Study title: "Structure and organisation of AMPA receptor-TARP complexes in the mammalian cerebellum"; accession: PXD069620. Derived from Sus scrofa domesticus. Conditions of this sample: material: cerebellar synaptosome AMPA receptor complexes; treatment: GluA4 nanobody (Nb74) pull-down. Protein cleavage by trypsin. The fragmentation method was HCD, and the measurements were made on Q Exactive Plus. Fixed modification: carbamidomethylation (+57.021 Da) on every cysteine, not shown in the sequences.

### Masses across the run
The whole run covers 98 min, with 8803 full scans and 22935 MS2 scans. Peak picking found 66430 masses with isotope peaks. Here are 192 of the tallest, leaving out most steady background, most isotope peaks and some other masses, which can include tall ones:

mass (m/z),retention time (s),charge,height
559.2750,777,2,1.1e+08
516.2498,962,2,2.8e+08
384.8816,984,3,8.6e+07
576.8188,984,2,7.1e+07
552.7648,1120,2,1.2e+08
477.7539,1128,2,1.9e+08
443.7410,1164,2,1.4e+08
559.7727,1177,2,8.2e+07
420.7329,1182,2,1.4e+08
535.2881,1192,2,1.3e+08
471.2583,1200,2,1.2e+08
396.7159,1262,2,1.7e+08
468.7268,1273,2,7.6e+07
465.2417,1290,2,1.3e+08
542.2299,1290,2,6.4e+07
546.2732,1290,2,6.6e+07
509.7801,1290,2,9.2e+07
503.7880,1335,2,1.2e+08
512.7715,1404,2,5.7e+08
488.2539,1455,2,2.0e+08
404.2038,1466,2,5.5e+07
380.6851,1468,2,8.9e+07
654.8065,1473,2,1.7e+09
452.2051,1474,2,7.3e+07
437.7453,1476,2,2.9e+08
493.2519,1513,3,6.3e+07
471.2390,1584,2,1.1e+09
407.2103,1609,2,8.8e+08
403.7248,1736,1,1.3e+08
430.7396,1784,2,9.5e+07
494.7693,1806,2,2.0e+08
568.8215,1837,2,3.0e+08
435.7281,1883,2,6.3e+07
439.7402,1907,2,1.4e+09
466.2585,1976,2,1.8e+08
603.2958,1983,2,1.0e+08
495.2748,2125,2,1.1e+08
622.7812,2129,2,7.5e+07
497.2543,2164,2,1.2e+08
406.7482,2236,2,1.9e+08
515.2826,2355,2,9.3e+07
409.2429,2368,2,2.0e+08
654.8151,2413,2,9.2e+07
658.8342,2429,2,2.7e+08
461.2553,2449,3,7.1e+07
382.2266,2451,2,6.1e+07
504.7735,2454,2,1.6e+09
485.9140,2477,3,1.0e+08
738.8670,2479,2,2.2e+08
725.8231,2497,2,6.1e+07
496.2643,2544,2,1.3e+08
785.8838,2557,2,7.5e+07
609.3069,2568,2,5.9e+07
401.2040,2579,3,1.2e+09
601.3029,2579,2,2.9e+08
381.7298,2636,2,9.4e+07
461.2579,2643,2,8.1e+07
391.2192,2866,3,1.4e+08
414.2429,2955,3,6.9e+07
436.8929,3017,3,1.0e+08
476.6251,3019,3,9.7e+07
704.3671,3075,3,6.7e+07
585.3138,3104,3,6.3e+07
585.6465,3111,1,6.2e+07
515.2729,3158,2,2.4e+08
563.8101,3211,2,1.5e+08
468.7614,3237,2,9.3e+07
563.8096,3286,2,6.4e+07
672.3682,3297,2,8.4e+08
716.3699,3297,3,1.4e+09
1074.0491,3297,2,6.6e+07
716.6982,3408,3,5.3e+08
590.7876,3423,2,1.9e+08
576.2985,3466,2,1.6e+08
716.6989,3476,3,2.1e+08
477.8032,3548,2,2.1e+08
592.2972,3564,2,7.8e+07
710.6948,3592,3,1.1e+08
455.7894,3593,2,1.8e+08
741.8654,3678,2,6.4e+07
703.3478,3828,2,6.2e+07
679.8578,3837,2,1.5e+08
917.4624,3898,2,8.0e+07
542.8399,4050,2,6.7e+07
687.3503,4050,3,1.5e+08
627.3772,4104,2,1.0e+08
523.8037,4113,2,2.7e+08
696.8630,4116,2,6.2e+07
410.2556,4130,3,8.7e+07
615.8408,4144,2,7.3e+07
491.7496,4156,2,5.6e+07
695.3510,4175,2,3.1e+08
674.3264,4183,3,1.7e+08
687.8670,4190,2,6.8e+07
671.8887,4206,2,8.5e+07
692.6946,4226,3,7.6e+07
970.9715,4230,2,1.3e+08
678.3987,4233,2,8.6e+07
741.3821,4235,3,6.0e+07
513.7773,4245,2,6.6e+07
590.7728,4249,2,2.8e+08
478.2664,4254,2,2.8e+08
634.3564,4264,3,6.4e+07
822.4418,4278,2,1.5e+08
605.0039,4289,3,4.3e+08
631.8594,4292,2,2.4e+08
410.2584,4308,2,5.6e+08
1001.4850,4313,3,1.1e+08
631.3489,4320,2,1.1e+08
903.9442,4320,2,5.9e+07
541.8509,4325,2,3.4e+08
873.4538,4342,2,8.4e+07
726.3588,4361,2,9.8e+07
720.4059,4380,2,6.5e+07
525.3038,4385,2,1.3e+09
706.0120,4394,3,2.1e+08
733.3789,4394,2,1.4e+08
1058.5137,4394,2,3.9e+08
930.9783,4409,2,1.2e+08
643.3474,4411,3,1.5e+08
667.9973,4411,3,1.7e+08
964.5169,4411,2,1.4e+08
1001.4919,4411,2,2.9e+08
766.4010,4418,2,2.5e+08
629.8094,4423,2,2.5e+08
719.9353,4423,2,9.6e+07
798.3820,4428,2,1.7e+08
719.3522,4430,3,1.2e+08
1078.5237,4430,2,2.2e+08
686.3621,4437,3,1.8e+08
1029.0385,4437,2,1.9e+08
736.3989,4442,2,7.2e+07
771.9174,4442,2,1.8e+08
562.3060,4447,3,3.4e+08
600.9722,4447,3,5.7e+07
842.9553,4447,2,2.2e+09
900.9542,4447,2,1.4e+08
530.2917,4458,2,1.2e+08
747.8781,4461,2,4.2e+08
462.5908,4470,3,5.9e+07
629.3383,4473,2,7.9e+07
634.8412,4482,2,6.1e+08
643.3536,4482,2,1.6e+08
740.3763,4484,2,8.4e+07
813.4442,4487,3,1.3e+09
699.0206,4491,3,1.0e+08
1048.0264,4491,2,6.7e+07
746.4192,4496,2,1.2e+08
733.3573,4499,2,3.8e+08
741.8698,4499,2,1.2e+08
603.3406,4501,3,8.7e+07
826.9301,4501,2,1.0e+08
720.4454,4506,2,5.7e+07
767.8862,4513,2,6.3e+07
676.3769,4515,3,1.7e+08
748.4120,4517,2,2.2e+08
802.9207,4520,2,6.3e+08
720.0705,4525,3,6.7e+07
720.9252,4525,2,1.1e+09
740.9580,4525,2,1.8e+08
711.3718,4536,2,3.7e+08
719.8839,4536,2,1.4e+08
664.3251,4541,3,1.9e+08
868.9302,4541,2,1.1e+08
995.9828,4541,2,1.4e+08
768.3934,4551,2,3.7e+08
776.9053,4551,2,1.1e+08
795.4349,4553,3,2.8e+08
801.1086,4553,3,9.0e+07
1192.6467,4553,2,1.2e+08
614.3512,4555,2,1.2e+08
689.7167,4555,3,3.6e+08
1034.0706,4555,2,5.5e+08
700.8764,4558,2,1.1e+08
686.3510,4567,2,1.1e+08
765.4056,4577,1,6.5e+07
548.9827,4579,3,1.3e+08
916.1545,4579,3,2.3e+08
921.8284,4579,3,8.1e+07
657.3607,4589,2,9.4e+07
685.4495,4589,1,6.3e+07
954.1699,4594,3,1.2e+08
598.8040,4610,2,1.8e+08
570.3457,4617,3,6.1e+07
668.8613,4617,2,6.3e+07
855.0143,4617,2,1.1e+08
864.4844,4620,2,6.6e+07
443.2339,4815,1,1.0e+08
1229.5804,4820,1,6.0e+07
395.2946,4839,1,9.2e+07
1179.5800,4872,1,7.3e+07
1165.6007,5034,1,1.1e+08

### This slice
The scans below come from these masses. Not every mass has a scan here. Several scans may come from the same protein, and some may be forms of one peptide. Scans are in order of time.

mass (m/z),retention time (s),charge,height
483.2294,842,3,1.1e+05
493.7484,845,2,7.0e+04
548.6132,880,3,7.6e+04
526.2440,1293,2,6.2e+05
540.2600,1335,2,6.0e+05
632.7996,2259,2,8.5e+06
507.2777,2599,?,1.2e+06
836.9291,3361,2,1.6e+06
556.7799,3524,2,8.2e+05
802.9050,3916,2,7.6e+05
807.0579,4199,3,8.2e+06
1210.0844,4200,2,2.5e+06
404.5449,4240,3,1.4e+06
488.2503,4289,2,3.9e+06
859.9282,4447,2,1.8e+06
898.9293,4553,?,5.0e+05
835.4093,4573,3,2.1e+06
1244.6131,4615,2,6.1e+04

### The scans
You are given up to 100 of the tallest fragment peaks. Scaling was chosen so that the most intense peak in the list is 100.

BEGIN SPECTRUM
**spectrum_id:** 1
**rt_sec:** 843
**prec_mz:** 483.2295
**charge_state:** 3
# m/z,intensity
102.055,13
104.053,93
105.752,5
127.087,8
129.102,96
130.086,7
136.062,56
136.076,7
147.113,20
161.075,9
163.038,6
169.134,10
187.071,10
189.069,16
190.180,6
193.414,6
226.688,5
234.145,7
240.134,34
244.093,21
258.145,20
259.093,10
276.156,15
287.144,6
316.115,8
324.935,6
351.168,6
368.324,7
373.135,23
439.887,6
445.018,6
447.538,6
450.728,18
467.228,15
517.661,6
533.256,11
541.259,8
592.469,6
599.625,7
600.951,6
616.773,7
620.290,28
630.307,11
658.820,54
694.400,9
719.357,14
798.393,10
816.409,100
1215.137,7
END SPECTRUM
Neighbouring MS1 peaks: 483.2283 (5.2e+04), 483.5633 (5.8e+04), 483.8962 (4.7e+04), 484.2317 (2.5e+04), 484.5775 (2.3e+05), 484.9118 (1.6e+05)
Match: MGGEEKPVSAGEEK - secure, 99%
Peak labels:
ion	m/z
y1	147.11
y2	276.16
y5	533.26
y6	620.29
y7	719.36
y8	816.41
y12^2+	630.31
y13^2+	658.82
b2	189.07
y1-18	129.10
y1-17	130.09
y2-18	258.15
y8-18	798.39
a2	161.08
int GE	187.07
int GGE	244.09
int EE	259.09
int GEE	316.12
int GGEE	373.14
int PVSAGE	541.26
Imm-E	102.06
Imm-M	104.05

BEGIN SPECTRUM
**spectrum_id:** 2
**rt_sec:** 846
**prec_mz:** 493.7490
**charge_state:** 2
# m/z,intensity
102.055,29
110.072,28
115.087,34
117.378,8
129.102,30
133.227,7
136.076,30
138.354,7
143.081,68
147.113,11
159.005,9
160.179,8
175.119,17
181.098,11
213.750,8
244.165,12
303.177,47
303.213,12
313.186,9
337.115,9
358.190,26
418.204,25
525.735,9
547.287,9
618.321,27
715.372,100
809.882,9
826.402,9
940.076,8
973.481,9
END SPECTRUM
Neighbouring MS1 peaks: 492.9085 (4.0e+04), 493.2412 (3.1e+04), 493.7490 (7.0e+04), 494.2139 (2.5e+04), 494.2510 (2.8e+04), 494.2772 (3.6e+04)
Match: AAEPTVDQR - secure, 99%
Peak labels:
ion	m/z
y1	175.12
y2	303.18
y3	418.20
y5	618.32
y6	715.37
y6^2+	358.19
b2	143.08
y7-18	826.40
a2	115.09
Imm-E	102.06

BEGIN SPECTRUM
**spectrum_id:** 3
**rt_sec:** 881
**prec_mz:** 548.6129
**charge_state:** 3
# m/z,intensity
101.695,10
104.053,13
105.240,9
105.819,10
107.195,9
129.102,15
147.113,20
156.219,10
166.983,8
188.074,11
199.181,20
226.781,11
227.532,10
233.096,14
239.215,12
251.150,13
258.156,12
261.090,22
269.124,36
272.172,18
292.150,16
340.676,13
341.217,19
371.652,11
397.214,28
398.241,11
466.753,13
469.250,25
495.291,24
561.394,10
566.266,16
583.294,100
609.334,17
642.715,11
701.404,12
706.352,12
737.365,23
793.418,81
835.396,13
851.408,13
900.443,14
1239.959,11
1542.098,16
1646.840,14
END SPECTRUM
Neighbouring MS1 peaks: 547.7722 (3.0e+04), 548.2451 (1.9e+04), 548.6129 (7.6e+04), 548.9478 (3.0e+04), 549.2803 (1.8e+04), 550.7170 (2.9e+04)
Match: RTPNNPGNPSNPGPPK - secure, 99%
Peak labels:
ion	m/z
y1	147.11
y3	341.22
y4	398.24
y5	495.29
y6	609.33
y8	793.42
y8^2+	397.21
b2	258.16
b4	469.25
b5	583.29
b5^2+	292.15
b6^2+	340.68
b7	737.37
b8	851.41
y1-18	129.10
b5-17	566.27
int NPG	269.12

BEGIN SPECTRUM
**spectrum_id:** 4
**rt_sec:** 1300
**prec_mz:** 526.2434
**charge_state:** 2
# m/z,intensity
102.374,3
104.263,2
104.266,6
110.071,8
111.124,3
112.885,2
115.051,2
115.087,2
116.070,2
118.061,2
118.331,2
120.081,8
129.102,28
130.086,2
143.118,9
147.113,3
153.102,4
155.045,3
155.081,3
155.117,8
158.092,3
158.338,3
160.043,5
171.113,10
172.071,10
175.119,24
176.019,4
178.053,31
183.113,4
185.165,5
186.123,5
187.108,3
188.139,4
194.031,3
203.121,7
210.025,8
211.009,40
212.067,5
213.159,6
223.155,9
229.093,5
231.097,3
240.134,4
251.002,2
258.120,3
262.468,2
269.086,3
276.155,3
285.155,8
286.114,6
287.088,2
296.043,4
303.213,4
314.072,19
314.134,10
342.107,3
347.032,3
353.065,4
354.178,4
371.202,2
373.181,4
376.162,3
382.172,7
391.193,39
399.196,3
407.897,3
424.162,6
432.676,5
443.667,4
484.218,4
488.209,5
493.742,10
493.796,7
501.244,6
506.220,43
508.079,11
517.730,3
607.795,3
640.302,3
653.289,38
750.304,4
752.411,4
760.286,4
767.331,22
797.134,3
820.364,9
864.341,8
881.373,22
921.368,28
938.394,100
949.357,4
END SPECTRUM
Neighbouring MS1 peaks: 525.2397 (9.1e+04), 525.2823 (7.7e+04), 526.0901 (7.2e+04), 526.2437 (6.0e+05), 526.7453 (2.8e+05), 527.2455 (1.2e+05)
Match: IGNNFDSER - secure, 99%
Peak labels:
ion	m/z
y1	175.12
y3	391.19
y4	506.22
y5	653.29
y6	767.33
y7	881.37
y8	938.39
b2	171.11
b3	285.16
b4	399.20
y1-17	158.09
y3-18	373.18
y4-18	488.21
y6-17	750.30
y7-17	864.34
y7-17^2+	432.68
y8-17	921.37
b2-18	153.10
b4-17	382.17
a2	143.12
a4	371.20
parent-17^2+	517.73
int GN	172.07
int NN	229.09
int GNN	286.11
int NNF	376.16
Imm-F	120.08

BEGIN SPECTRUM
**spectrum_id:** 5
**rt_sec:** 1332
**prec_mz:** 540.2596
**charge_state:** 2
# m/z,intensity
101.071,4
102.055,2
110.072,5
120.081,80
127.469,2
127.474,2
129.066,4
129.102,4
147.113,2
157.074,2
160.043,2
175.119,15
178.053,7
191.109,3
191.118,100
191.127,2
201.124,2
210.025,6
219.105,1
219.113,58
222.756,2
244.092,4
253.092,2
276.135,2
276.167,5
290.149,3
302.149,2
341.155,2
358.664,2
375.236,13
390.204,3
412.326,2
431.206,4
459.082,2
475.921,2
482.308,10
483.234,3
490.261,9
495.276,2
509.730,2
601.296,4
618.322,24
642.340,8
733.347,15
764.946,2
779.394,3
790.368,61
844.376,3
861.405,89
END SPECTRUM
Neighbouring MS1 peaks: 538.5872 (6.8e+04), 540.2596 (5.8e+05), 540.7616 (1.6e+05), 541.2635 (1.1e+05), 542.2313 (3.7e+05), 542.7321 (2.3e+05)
Match: AFAGDQDVTR - secure, 99%
Peak labels:
ion	m/z
y1	175.12
y2	276.17
y3	375.24
y4	490.26
y5	618.32
y6	733.35
y7	790.37
y8	861.41
y8^2+	431.21
b2	219.11
b3	290.15
y5-17	601.30
y6-17^2+	358.66
y8-17	844.38
a2	191.12
int AG	129.07
int VT	201.12
int DQ	244.09
int FAG	276.14
Imm-Q	101.07
Imm-F	120.08

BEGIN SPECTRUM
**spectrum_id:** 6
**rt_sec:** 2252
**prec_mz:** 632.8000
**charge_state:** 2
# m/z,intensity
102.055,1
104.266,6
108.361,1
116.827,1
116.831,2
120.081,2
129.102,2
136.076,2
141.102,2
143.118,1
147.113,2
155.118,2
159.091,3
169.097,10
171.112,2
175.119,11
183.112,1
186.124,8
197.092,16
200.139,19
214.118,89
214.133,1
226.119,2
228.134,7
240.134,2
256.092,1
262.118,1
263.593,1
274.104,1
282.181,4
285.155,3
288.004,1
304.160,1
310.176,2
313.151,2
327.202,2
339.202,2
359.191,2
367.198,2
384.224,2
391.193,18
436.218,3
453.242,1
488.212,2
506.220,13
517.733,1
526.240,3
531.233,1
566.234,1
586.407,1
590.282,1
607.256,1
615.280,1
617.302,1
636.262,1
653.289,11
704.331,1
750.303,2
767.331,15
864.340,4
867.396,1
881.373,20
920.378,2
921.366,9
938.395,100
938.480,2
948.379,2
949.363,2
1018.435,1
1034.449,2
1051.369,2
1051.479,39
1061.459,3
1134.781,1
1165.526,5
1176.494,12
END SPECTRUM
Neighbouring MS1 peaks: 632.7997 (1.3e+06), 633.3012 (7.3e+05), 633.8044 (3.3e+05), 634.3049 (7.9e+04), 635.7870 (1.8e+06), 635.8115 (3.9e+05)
Compared with scan 4, the neutral mass is about 213.11 Da heavier. Recurring here: that scan's y1, y3, y4, y5, y6, y7 and y8. Moved by the same mass: that scan's b2 to 384.22 (b4 here).
Match: VNIGNNFDSER - secure, 99%
Peak labels:
ion	m/z
y1	175.12
y2	304.16
y3	391.19
y4	506.22
y5	653.29
y6	767.33
y7	881.37
y8	938.40
y9	1051.48
y9^2+	526.24
y10	1165.53
b2	214.12
b3	327.20
b4	384.22
y4-18	488.21
y5-17	636.26
y6-17	750.30
y7-17	864.34
y8-18	920.38
y8-17	921.37
y9-17	1034.45
y9-17^2+	517.73
b2-17	197.09
b3-17	310.18
b4-17	367.20
a2	186.12
int IG-28	143.12
int IG	171.11
int NI-28	200.14
int NI	228.13
int NF	262.12
int NIG	285.16
Imm-E	102.06
Imm-F	120.08

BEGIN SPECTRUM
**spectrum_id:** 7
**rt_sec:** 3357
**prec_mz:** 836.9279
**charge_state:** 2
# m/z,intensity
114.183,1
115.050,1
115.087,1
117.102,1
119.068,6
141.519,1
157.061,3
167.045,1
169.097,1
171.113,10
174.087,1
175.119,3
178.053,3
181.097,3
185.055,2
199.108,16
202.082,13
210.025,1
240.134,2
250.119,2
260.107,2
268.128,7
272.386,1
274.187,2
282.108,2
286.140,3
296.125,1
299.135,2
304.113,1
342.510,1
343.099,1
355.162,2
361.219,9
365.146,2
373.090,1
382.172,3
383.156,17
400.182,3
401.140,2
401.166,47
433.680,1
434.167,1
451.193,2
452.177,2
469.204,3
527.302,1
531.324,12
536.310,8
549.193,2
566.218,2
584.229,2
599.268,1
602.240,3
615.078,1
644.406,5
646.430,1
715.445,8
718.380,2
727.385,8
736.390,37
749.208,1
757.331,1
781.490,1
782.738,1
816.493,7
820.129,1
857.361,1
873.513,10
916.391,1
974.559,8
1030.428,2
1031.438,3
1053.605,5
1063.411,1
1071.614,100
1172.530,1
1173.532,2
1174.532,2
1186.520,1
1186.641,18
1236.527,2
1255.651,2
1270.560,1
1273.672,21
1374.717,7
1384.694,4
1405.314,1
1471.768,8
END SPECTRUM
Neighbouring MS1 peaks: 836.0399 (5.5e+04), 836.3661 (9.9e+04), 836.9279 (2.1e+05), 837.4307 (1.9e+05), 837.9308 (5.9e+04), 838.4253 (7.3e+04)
Match: SNPTSDPTGTALGISVR - secure, 99%
Peak labels:
ion	m/z
y1	175.12
y2	274.19
y3	361.22
y5	531.32
y6	644.41
y7	715.45
y8	816.49
y9	873.51
y10	974.56
y11	1071.61
y11^2+	536.31
y12	1186.64
y13	1273.67
y14	1374.72
y15	1471.77
y15^2+	736.39
b2	202.08
b3	299.14
b4	400.18
b6	602.24
b9	857.36
y11-18	1053.61
y11-18^2+	527.30
y13-18	1255.65
y15-18^2+	727.39
b2-17	185.06
b3-17	282.11
b4-18	382.17
b4-17	383.16
b5-18	469.20
b6-18	584.23
a2	174.09
int LG	171.11
int PT-18	181.10
int PT	199.11
int PTS-18	268.13
int PTS	286.14
int TSD	304.11
int PTSD	401.17
int PTSDPT	599.27

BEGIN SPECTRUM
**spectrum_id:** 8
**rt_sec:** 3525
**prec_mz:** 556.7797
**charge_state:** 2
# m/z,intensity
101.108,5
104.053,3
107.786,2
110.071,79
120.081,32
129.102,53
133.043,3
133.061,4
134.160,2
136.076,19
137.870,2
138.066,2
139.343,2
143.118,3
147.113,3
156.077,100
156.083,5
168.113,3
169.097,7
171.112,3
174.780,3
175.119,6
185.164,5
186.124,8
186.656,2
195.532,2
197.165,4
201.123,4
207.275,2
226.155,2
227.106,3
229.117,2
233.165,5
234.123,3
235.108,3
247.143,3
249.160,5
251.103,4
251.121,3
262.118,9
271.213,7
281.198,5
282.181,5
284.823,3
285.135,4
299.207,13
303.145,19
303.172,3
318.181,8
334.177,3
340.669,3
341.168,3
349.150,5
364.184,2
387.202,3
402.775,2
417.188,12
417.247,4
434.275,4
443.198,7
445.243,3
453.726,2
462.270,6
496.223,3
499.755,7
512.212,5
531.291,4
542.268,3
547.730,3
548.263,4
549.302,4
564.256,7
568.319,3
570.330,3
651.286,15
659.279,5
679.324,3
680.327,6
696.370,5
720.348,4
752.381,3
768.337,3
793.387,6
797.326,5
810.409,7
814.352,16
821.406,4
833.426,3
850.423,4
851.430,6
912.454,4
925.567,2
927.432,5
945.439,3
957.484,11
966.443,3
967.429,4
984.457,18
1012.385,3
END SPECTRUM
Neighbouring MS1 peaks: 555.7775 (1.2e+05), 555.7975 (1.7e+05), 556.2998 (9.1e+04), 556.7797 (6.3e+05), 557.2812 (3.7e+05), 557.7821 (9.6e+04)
Match: KGIYSFNFH - secure, 99%
Peak labels:
ion	m/z
y1	156.08
y2	303.15
y3	417.19
y4	564.26
y5	651.29
y6	814.35
y7	927.43
y8	984.46
b2	186.12
b3	299.21
b4	462.27
b5	549.30
b6	696.37
b7	810.41
b8	957.48
y1-18	138.07
y2-18	285.14
y6-17	797.33
y8-18	966.44
y8-17	967.43
b2-18	168.11
b2-17	169.10
b3-18	281.20
b3-17	282.18
b4-17	445.24
b5-18	531.29
b7-17	793.39
a1	101.11
a3	271.21
a4	434.28
parent-17^2+	548.26
int GI-28	143.12
int GI	171.11
int FN-28	234.12
int SF	235.11
int YS	251.10
int FN	262.12
int GIY	334.18
int SFN	349.15
int IYS	364.18
int YSFN	512.21
Imm-H	110.07
Imm-F	120.08
Imm-Y	136.08

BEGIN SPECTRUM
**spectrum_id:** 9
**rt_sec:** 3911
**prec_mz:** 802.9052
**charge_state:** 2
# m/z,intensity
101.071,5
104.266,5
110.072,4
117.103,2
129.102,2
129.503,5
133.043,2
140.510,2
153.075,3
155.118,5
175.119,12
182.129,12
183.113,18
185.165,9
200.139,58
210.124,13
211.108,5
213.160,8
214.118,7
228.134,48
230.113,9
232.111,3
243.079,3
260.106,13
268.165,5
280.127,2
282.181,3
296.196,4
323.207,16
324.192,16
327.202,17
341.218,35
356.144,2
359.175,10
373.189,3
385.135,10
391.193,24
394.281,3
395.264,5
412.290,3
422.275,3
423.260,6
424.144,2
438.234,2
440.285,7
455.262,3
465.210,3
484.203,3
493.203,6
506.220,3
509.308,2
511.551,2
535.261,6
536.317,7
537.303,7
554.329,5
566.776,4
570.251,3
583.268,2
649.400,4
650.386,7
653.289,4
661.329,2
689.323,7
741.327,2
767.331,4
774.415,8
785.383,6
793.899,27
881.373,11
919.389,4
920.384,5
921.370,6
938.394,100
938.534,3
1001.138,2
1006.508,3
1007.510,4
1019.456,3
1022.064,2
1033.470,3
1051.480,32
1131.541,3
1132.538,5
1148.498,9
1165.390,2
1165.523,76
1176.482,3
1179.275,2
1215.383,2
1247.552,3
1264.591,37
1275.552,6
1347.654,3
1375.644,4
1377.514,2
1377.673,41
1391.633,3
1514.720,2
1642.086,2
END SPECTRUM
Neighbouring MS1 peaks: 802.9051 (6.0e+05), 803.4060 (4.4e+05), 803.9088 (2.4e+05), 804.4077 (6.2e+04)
Compared with scan 6, this peptide measures about 340.21 Da heavier. Shared peaks include scan 6's y3, y4, y5, y6, y7, y8, y9 and y10. Moved by the same mass: that scan's b2 to 554.33 (b5 here).
Match: QVLVNIGNNFDSER - secure, 99%
Peak labels:
ion	m/z
y1	175.12
y3	391.19
y4	506.22
y5	653.29
y6	767.33
y7	881.37
y8	938.39
y9	1051.48
y10	1165.52
y10^2+	583.27
y11	1264.59
y12	1377.67
b2	228.13
b3	341.22
b4	440.29
b5	554.33
y8-18	920.38
y8-17	921.37
y9-18	1033.47
y10-17	1148.50
y11-17	1247.55
b2-18	210.12
b2-17	211.11
b3-18	323.21
b3-17	324.19
b4-18	422.28
b4-17	423.26
b5-18	536.32
b5-17	537.30
b6-18	649.40
b6-17	650.39
a1	101.07
a2	200.14
a4	412.29
parent-18^2+	793.90
int VL-28	185.17
int VL	213.16
int VN	214.12
int LVN	327.20

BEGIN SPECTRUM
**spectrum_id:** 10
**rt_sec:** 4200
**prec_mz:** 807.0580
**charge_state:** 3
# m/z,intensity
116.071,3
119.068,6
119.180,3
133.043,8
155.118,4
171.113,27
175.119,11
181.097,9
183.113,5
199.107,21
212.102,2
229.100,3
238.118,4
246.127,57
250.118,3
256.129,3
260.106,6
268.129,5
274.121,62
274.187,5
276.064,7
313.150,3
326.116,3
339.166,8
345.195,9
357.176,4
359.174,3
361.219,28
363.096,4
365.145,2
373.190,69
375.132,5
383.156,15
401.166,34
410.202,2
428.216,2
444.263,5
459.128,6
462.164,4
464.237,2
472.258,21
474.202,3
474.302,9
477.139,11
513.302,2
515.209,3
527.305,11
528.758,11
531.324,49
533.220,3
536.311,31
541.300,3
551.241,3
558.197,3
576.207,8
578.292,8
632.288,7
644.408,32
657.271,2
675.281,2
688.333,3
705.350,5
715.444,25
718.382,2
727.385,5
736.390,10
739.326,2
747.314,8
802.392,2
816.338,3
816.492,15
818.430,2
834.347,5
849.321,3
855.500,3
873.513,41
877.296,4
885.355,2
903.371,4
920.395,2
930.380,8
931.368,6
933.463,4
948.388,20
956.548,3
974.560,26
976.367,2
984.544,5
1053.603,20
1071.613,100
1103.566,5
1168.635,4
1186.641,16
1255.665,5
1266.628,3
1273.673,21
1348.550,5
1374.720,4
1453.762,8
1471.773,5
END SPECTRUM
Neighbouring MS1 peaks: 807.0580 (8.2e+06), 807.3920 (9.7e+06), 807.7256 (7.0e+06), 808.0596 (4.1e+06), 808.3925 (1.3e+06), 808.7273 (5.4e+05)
Relative to scan 7, this peptide measures about 746.31 Da heavier. Recurring here: that scan's y10, y11, y11^2+, y12, y13, y14, y15 and y15^2+. Moved by the same mass: scan 7's b2 to 948.39 (b8 here), b6 to 1348.55 (b12 here).
Match: CLVVCDSNPTSDPTGTALGISVR - secure, 99%
Peak labels:
ion	m/z
y1	175.12
y2	274.19
y3	361.22
y4	474.30
y5	531.32
y6	644.41
y7	715.44
y8	816.49
y9	873.51
y10	974.56
y11	1071.61
y11^2+	536.31
y12	1186.64
y13	1273.67
y14	1374.72
y15	1471.77
y15^2+	736.39
b2	274.12
b3	373.19
b4	472.26
b5	632.29
b6	747.31
b7	834.35
b8	948.39
b12	1348.55
y9-18	855.50
y10-18	956.55
y11-18	1053.60
y11-18^2+	527.31
y12-18	1168.64
y13-18	1255.67
y15-18	1453.76
y15-18^2+	727.39
b7-18	816.34
b8-18	930.38
b8-17	931.37
a1	133.04
a2	246.13
a3	345.20
a4	444.26
a8	920.40
int LG	171.11
int PT-18	181.10
int PT	199.11
int NP	212.10
int PTG-18	238.12
int PTG	256.13
int VC	260.11
int CD	276.06
int NPT	313.15
int PTGT	357.18
int VVC	359.17
int CDS	363.10
int VCD	375.13
int PTSD	401.17
int PTGTA	428.22
int VCDS	462.16
int VVCD	474.20
int CDSN	477.14
int PTGTAL	541.30

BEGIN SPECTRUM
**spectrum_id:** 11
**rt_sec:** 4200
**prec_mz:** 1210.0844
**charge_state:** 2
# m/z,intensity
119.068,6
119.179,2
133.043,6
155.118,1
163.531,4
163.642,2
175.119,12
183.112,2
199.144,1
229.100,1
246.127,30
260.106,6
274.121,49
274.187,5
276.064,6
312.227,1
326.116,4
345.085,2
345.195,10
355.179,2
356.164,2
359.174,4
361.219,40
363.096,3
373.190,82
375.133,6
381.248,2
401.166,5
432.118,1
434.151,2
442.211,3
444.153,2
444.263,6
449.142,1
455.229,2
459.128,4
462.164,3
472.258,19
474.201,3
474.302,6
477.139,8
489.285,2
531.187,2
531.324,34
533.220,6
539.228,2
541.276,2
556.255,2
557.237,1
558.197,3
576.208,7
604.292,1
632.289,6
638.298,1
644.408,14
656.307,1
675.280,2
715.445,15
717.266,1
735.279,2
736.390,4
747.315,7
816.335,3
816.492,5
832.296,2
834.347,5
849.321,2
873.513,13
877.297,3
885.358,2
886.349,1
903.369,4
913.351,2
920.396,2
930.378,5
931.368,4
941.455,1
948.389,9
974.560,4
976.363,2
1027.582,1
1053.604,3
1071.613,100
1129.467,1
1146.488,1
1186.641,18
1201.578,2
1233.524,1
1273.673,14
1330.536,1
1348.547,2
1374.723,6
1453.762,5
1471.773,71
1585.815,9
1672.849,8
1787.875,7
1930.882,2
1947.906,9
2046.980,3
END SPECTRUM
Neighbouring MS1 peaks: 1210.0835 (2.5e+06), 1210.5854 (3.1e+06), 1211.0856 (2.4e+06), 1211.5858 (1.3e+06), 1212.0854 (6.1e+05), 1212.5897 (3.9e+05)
The same neutral mass as scan 10, in a different charge state and at about the same time. Shared peaks include scan 10's y9, y10, y11, y12, y13, y14, y15 and y15^2+.
Match: CLVVCDSNPTSDPTGTALGISVR - secure, 99%
Peak labels:
ion	m/z
y1	175.12
y2	274.19
y3	361.22
y4	474.30
y5	531.32
y6	644.41
y7	715.45
y8	816.49
y9	873.51
y10	974.56
y11	1071.61
y12	1186.64
y13	1273.67
y14	1374.72
y15	1471.77
y15^2+	736.39
y16	1585.82
y17	1672.85
y18	1787.88
y19	1947.91
y20	2046.98
b2	274.12
b3	373.19
b4	472.26
b5	632.29
b6	747.32
b7	834.35
b8	948.39
b10	1146.49
b11	1233.52
b12	1348.55
y11-18	1053.60
y15-18	1453.76
y19-17	1930.88
b3-18	355.18
b7-18	816.34
b8-18	930.38
b8-17	931.37
b10-17	1129.47
b12-18	1330.54
a1	133.04
a2	246.13
a3	345.20
a4	444.26
a5	604.29
a8	920.40
parent-17^2+	1201.58
int VV	199.14
int VC	260.11
int CD	276.06
int LVV	312.23
int CDS-18	345.09
int VVC	359.17
int CDS	363.10
int VCD	375.13
int PTSD	401.17
int VCDS	462.16
int VVCD	474.20
int CDSN	477.14

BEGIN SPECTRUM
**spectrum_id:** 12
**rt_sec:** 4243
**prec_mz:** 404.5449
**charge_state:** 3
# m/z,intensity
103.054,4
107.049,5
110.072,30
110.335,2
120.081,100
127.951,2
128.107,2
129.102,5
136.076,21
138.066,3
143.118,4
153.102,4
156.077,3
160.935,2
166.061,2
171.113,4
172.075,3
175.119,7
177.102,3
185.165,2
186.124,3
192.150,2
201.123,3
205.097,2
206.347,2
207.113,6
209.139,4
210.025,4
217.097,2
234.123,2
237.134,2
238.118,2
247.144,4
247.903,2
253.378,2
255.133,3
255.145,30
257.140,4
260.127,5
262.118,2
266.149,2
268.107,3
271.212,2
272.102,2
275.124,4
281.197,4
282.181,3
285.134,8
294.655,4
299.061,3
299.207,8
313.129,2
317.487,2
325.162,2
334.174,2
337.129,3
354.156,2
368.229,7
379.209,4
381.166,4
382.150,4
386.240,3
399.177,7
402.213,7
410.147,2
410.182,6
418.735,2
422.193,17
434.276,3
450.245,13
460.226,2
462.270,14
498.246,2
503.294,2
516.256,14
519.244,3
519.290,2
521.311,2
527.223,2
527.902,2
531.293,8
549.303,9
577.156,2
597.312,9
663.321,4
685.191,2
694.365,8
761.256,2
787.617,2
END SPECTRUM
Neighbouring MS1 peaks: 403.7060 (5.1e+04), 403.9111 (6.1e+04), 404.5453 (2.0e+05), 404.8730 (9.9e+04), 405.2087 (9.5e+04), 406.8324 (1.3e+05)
Compared with scan 8, this peptide measures about 99.07 Da heavier. The peaks in common include that scan's b2, b3, b4 and b5. Moved by the same mass: scan 8's y1 to 255.15 (y2 here), y2 to 402.21 (y3 here), y3 to 516.26 (y4 here), y4 to 663.32 (y5 here).
Match: KGIYSFNFHV - secure, 99%
Peak labels:
ion	m/z
y2	255.15
y3	402.21
y4	516.26
y5	663.32
b2	186.12
b3	299.21
b4	462.27
b5	549.30
y2-18	237.13
y4-18	498.25
b3-18	281.20
b3-17	282.18
b5-18	531.29
b5-18^2+	266.15
a3	271.21
a4	434.28
a5	521.31
int GI-28	143.12
int GI	171.11
int FN-28	234.12
int FH-28	257.14
int FN	262.12
int FH	285.13
int GIY	334.17
int NFH	399.18
Imm-H	110.07
Imm-F	120.08
Imm-Y	136.08

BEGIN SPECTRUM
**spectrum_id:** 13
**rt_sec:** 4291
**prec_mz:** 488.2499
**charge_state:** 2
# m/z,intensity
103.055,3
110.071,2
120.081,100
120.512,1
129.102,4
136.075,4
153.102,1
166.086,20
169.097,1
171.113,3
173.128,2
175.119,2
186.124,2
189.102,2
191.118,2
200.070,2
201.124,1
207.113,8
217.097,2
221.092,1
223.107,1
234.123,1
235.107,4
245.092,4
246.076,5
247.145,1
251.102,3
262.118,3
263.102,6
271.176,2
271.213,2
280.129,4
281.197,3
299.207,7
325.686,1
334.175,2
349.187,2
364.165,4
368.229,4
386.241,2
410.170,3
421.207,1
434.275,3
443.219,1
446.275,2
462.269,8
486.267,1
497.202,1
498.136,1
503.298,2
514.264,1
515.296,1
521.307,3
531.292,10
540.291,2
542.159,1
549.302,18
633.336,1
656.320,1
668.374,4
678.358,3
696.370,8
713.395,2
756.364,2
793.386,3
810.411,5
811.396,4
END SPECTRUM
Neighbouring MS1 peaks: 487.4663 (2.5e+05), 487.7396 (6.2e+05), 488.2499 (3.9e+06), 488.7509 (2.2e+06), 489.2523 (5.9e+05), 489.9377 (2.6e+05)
Against scan 8, this peptide measures about 137.06 Da lighter. The peaks in common include scan 8's b2, b3, b4, b5, b6 and b7. Shifted by that mass: scan 8's y2 to 166.09 (y1 here), y3 to 280.13 (y2 here).
Match: KGIYSFNF - secure, 99%
Peak labels:
ion	m/z
y1	166.09
y2	280.13
b2	186.12
b3	299.21
b4	462.27
b5	549.30
b6	696.37
b7	810.41
y2-18	262.12
y2-17	263.10
y3-17	410.17
y4-17	497.20
b2-17	169.10
b3-18	281.20
b5-18	531.29
b6-18	678.36
b7-17	793.39
a3	271.21
a4	434.28
a5	521.31
a6	668.37
int GI	171.11
int SF-28	207.11
int SF-18	217.10
int YS-28	223.11
int SF	235.11
int YS	251.10
int GIY	334.18
int GIYS	421.21
Imm-F	120.08
Imm-Y	136.08

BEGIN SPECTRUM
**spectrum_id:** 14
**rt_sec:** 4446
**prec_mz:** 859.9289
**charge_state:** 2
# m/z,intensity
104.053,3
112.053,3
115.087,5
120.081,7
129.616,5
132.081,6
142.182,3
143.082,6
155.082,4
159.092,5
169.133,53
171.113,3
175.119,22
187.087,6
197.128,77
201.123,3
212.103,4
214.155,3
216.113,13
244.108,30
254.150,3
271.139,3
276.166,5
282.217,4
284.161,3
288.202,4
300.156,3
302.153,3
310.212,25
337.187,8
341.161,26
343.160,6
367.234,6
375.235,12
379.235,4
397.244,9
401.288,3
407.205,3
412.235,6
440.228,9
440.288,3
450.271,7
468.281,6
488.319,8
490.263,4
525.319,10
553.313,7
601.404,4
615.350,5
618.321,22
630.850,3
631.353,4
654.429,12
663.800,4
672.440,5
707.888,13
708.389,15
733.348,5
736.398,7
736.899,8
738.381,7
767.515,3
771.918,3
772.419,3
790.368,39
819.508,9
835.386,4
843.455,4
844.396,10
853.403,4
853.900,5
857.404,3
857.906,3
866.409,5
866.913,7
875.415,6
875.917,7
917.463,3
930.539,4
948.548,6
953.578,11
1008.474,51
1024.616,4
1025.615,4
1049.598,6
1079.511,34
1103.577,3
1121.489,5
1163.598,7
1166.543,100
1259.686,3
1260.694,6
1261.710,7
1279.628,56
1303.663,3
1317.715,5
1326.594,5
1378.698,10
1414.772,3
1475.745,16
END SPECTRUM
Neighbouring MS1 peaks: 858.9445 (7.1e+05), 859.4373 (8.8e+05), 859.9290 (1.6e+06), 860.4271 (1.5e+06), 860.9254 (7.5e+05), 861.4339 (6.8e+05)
Against scan 5, this peptide measures about 639.34 Da heavier. Shared peaks include scan 5's y1, y2, y3, y4, y5, y6 and y7.
Match: GWPVISAFAGDQDVTR - secure, 99%
Peak labels:
ion	m/z
y1	175.12
y2	276.17
y3	375.24
y4	490.26
y5	618.32
y6	733.35
y7	790.37
y9	1008.47
y10	1079.51
y11	1166.54
y12	1279.63
y13	1378.70
y14	1475.75
y14^2+	738.38
b2	244.11
b3	341.16
b4	440.23
b5	553.31
a2	216.11
a4	412.24
a5	525.32
int PV-28	169.13
int PV	197.13
int IS	201.12
int PVI	310.21
int QDV	343.16
int PVIS	397.24
int PVISA	468.28
int PVISAF	615.35
Imm-F	120.08
Imm-W	159.09

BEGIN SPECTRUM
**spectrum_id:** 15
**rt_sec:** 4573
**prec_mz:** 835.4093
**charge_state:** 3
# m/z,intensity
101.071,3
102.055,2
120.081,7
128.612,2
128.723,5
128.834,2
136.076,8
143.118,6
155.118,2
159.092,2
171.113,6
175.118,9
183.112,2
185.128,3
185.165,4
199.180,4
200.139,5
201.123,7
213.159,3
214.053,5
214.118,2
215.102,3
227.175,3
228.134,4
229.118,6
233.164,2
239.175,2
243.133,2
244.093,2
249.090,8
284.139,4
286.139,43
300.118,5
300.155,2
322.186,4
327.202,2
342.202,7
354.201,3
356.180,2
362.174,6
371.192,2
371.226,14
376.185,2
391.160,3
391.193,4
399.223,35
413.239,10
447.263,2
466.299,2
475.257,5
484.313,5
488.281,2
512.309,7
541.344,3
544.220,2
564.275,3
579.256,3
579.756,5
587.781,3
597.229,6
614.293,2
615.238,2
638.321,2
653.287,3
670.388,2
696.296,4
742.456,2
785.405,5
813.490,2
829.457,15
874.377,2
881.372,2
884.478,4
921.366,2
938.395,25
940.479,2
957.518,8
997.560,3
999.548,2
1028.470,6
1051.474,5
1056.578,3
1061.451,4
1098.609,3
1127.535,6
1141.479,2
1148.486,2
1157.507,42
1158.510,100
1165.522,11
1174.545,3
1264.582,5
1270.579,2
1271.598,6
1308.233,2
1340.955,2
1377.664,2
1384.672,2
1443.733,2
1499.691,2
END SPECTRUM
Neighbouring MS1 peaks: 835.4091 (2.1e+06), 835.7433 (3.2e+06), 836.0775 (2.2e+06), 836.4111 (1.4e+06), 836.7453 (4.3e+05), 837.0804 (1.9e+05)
Compared with scan 9, this peptide measures about 899.41 Da heavier. The peaks in common include scan 9's y3, y5, y7, y8, y9, y10, y11 and y12. Shifted by that mass: scan 9's b2 to 1127.54 (b9 here).
Match: TM(ox)IIYFDQVLVNIGNNFDSER - secure, 99%
Peak labels:
ion	m/z
y1	175.12
y3	391.19
y5	653.29
y7	881.37
y8	938.40
y9	1051.47
y10	1165.52
y11	1264.58
y12	1377.66
b2	249.09
b3	362.17
b4	475.26
b5	638.32
b8	1028.47
b9	1127.54
y8-17	921.37
y10-17	1148.49
a4	447.26
int LVN	327.20
int FDQ	391.16
Imm-Q	101.07
Imm-E	102.06
Imm-F	120.08
Imm-Y	136.08

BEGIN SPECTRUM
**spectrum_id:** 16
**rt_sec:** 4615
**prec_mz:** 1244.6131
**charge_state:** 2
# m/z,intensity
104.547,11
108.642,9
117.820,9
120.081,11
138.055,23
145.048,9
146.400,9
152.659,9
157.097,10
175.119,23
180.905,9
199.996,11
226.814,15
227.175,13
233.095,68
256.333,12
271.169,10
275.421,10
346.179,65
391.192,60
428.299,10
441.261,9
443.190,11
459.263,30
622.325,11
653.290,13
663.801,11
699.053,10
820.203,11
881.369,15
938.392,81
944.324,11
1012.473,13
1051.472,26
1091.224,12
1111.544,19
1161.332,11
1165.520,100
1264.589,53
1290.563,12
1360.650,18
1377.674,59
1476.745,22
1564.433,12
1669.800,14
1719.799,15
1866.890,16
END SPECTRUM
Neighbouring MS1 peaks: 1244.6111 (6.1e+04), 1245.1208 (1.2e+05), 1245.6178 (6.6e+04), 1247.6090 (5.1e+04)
Compared with scan 15, this peptide measures about 15.99 Da lighter. Recurring here: scan 15's y3, y5, y7, y8, y9, y10, y11 and y12. Shifted by that mass: that scan's b2 to 233.10, b3 to 346.18, b4 to 459.26, b5 to 622.33, b8 to 1012.47.
Match: TMIIYFDQVLVNIGNNFDSER - secure, 99%
Peak labels:
ion	m/z
y1	175.12
y3	391.19
y5	653.29
y7	881.37
y8	938.39
y9	1051.47
y10	1165.52
y11	1264.59
y12	1377.67
y13	1476.75
y16	1866.89
b2	233.10
b3	346.18
b4	459.26
b5	622.33
b8	1012.47
b9	1111.54
y12-17	1360.65
int II	227.18
Imm-F	120.08

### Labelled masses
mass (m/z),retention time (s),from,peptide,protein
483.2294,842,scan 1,MGGEEKPVSAGEEK,TARS1
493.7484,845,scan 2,AAEPTVDQR,Voltage-dependent P/Q-type calcium channel subunit alpha (A0A8D1P207)
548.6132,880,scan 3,RTPNNPGNPSNPGPPK,Voltage-dependent P/Q-type calcium channel subunit alpha (A0A8D1P207)
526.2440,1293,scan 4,IGNNFDSER,CBLN1
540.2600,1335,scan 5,AFAGDQDVTR,CBLN1
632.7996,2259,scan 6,VNIGNNFDSER,CBLN1
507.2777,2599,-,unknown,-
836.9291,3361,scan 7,SNPTSDPTGTALGISVR,CBLN1
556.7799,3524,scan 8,KGIYSFNFH,CBLN1
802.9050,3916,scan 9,QVLVNIGNNFDSER,CBLN1
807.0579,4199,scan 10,CLVVCDSNPTSDPTGTALGISVR,CBLN1
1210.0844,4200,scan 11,CLVVCDSNPTSDPTGTALGISVR,CBLN1
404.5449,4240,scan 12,KGIYSFNFHV,CBLN1
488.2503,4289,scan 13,KGIYSFNF,CBLN1
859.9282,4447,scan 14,GWPVISAFAGDQDVTR,CBLN1
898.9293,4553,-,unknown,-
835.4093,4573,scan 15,TM(ox)IIYFDQVLVNIGNNFDSER,CBLN1
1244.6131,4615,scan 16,TMIIYFDQVLVNIGNNFDSER,CBLN1

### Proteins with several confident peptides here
- Scans 2 and 3: 2 peptides of Voltage-dependent P/Q-type calcium channel subunit alpha (A0A8D1P207). These scans cover residues 739-747 and 1020-1035 of its 2484 residues.
- Scans 4, 5, 6, 7, 8, 9, 10, 11, 12, 13, 14, 15 and 16: 11 peptides of Cerebellin 1 precursor (CBLN1, A8S2B8). These scans cover residues 34-56, 81-101, 109-118 and 135-150 of its 193 residues.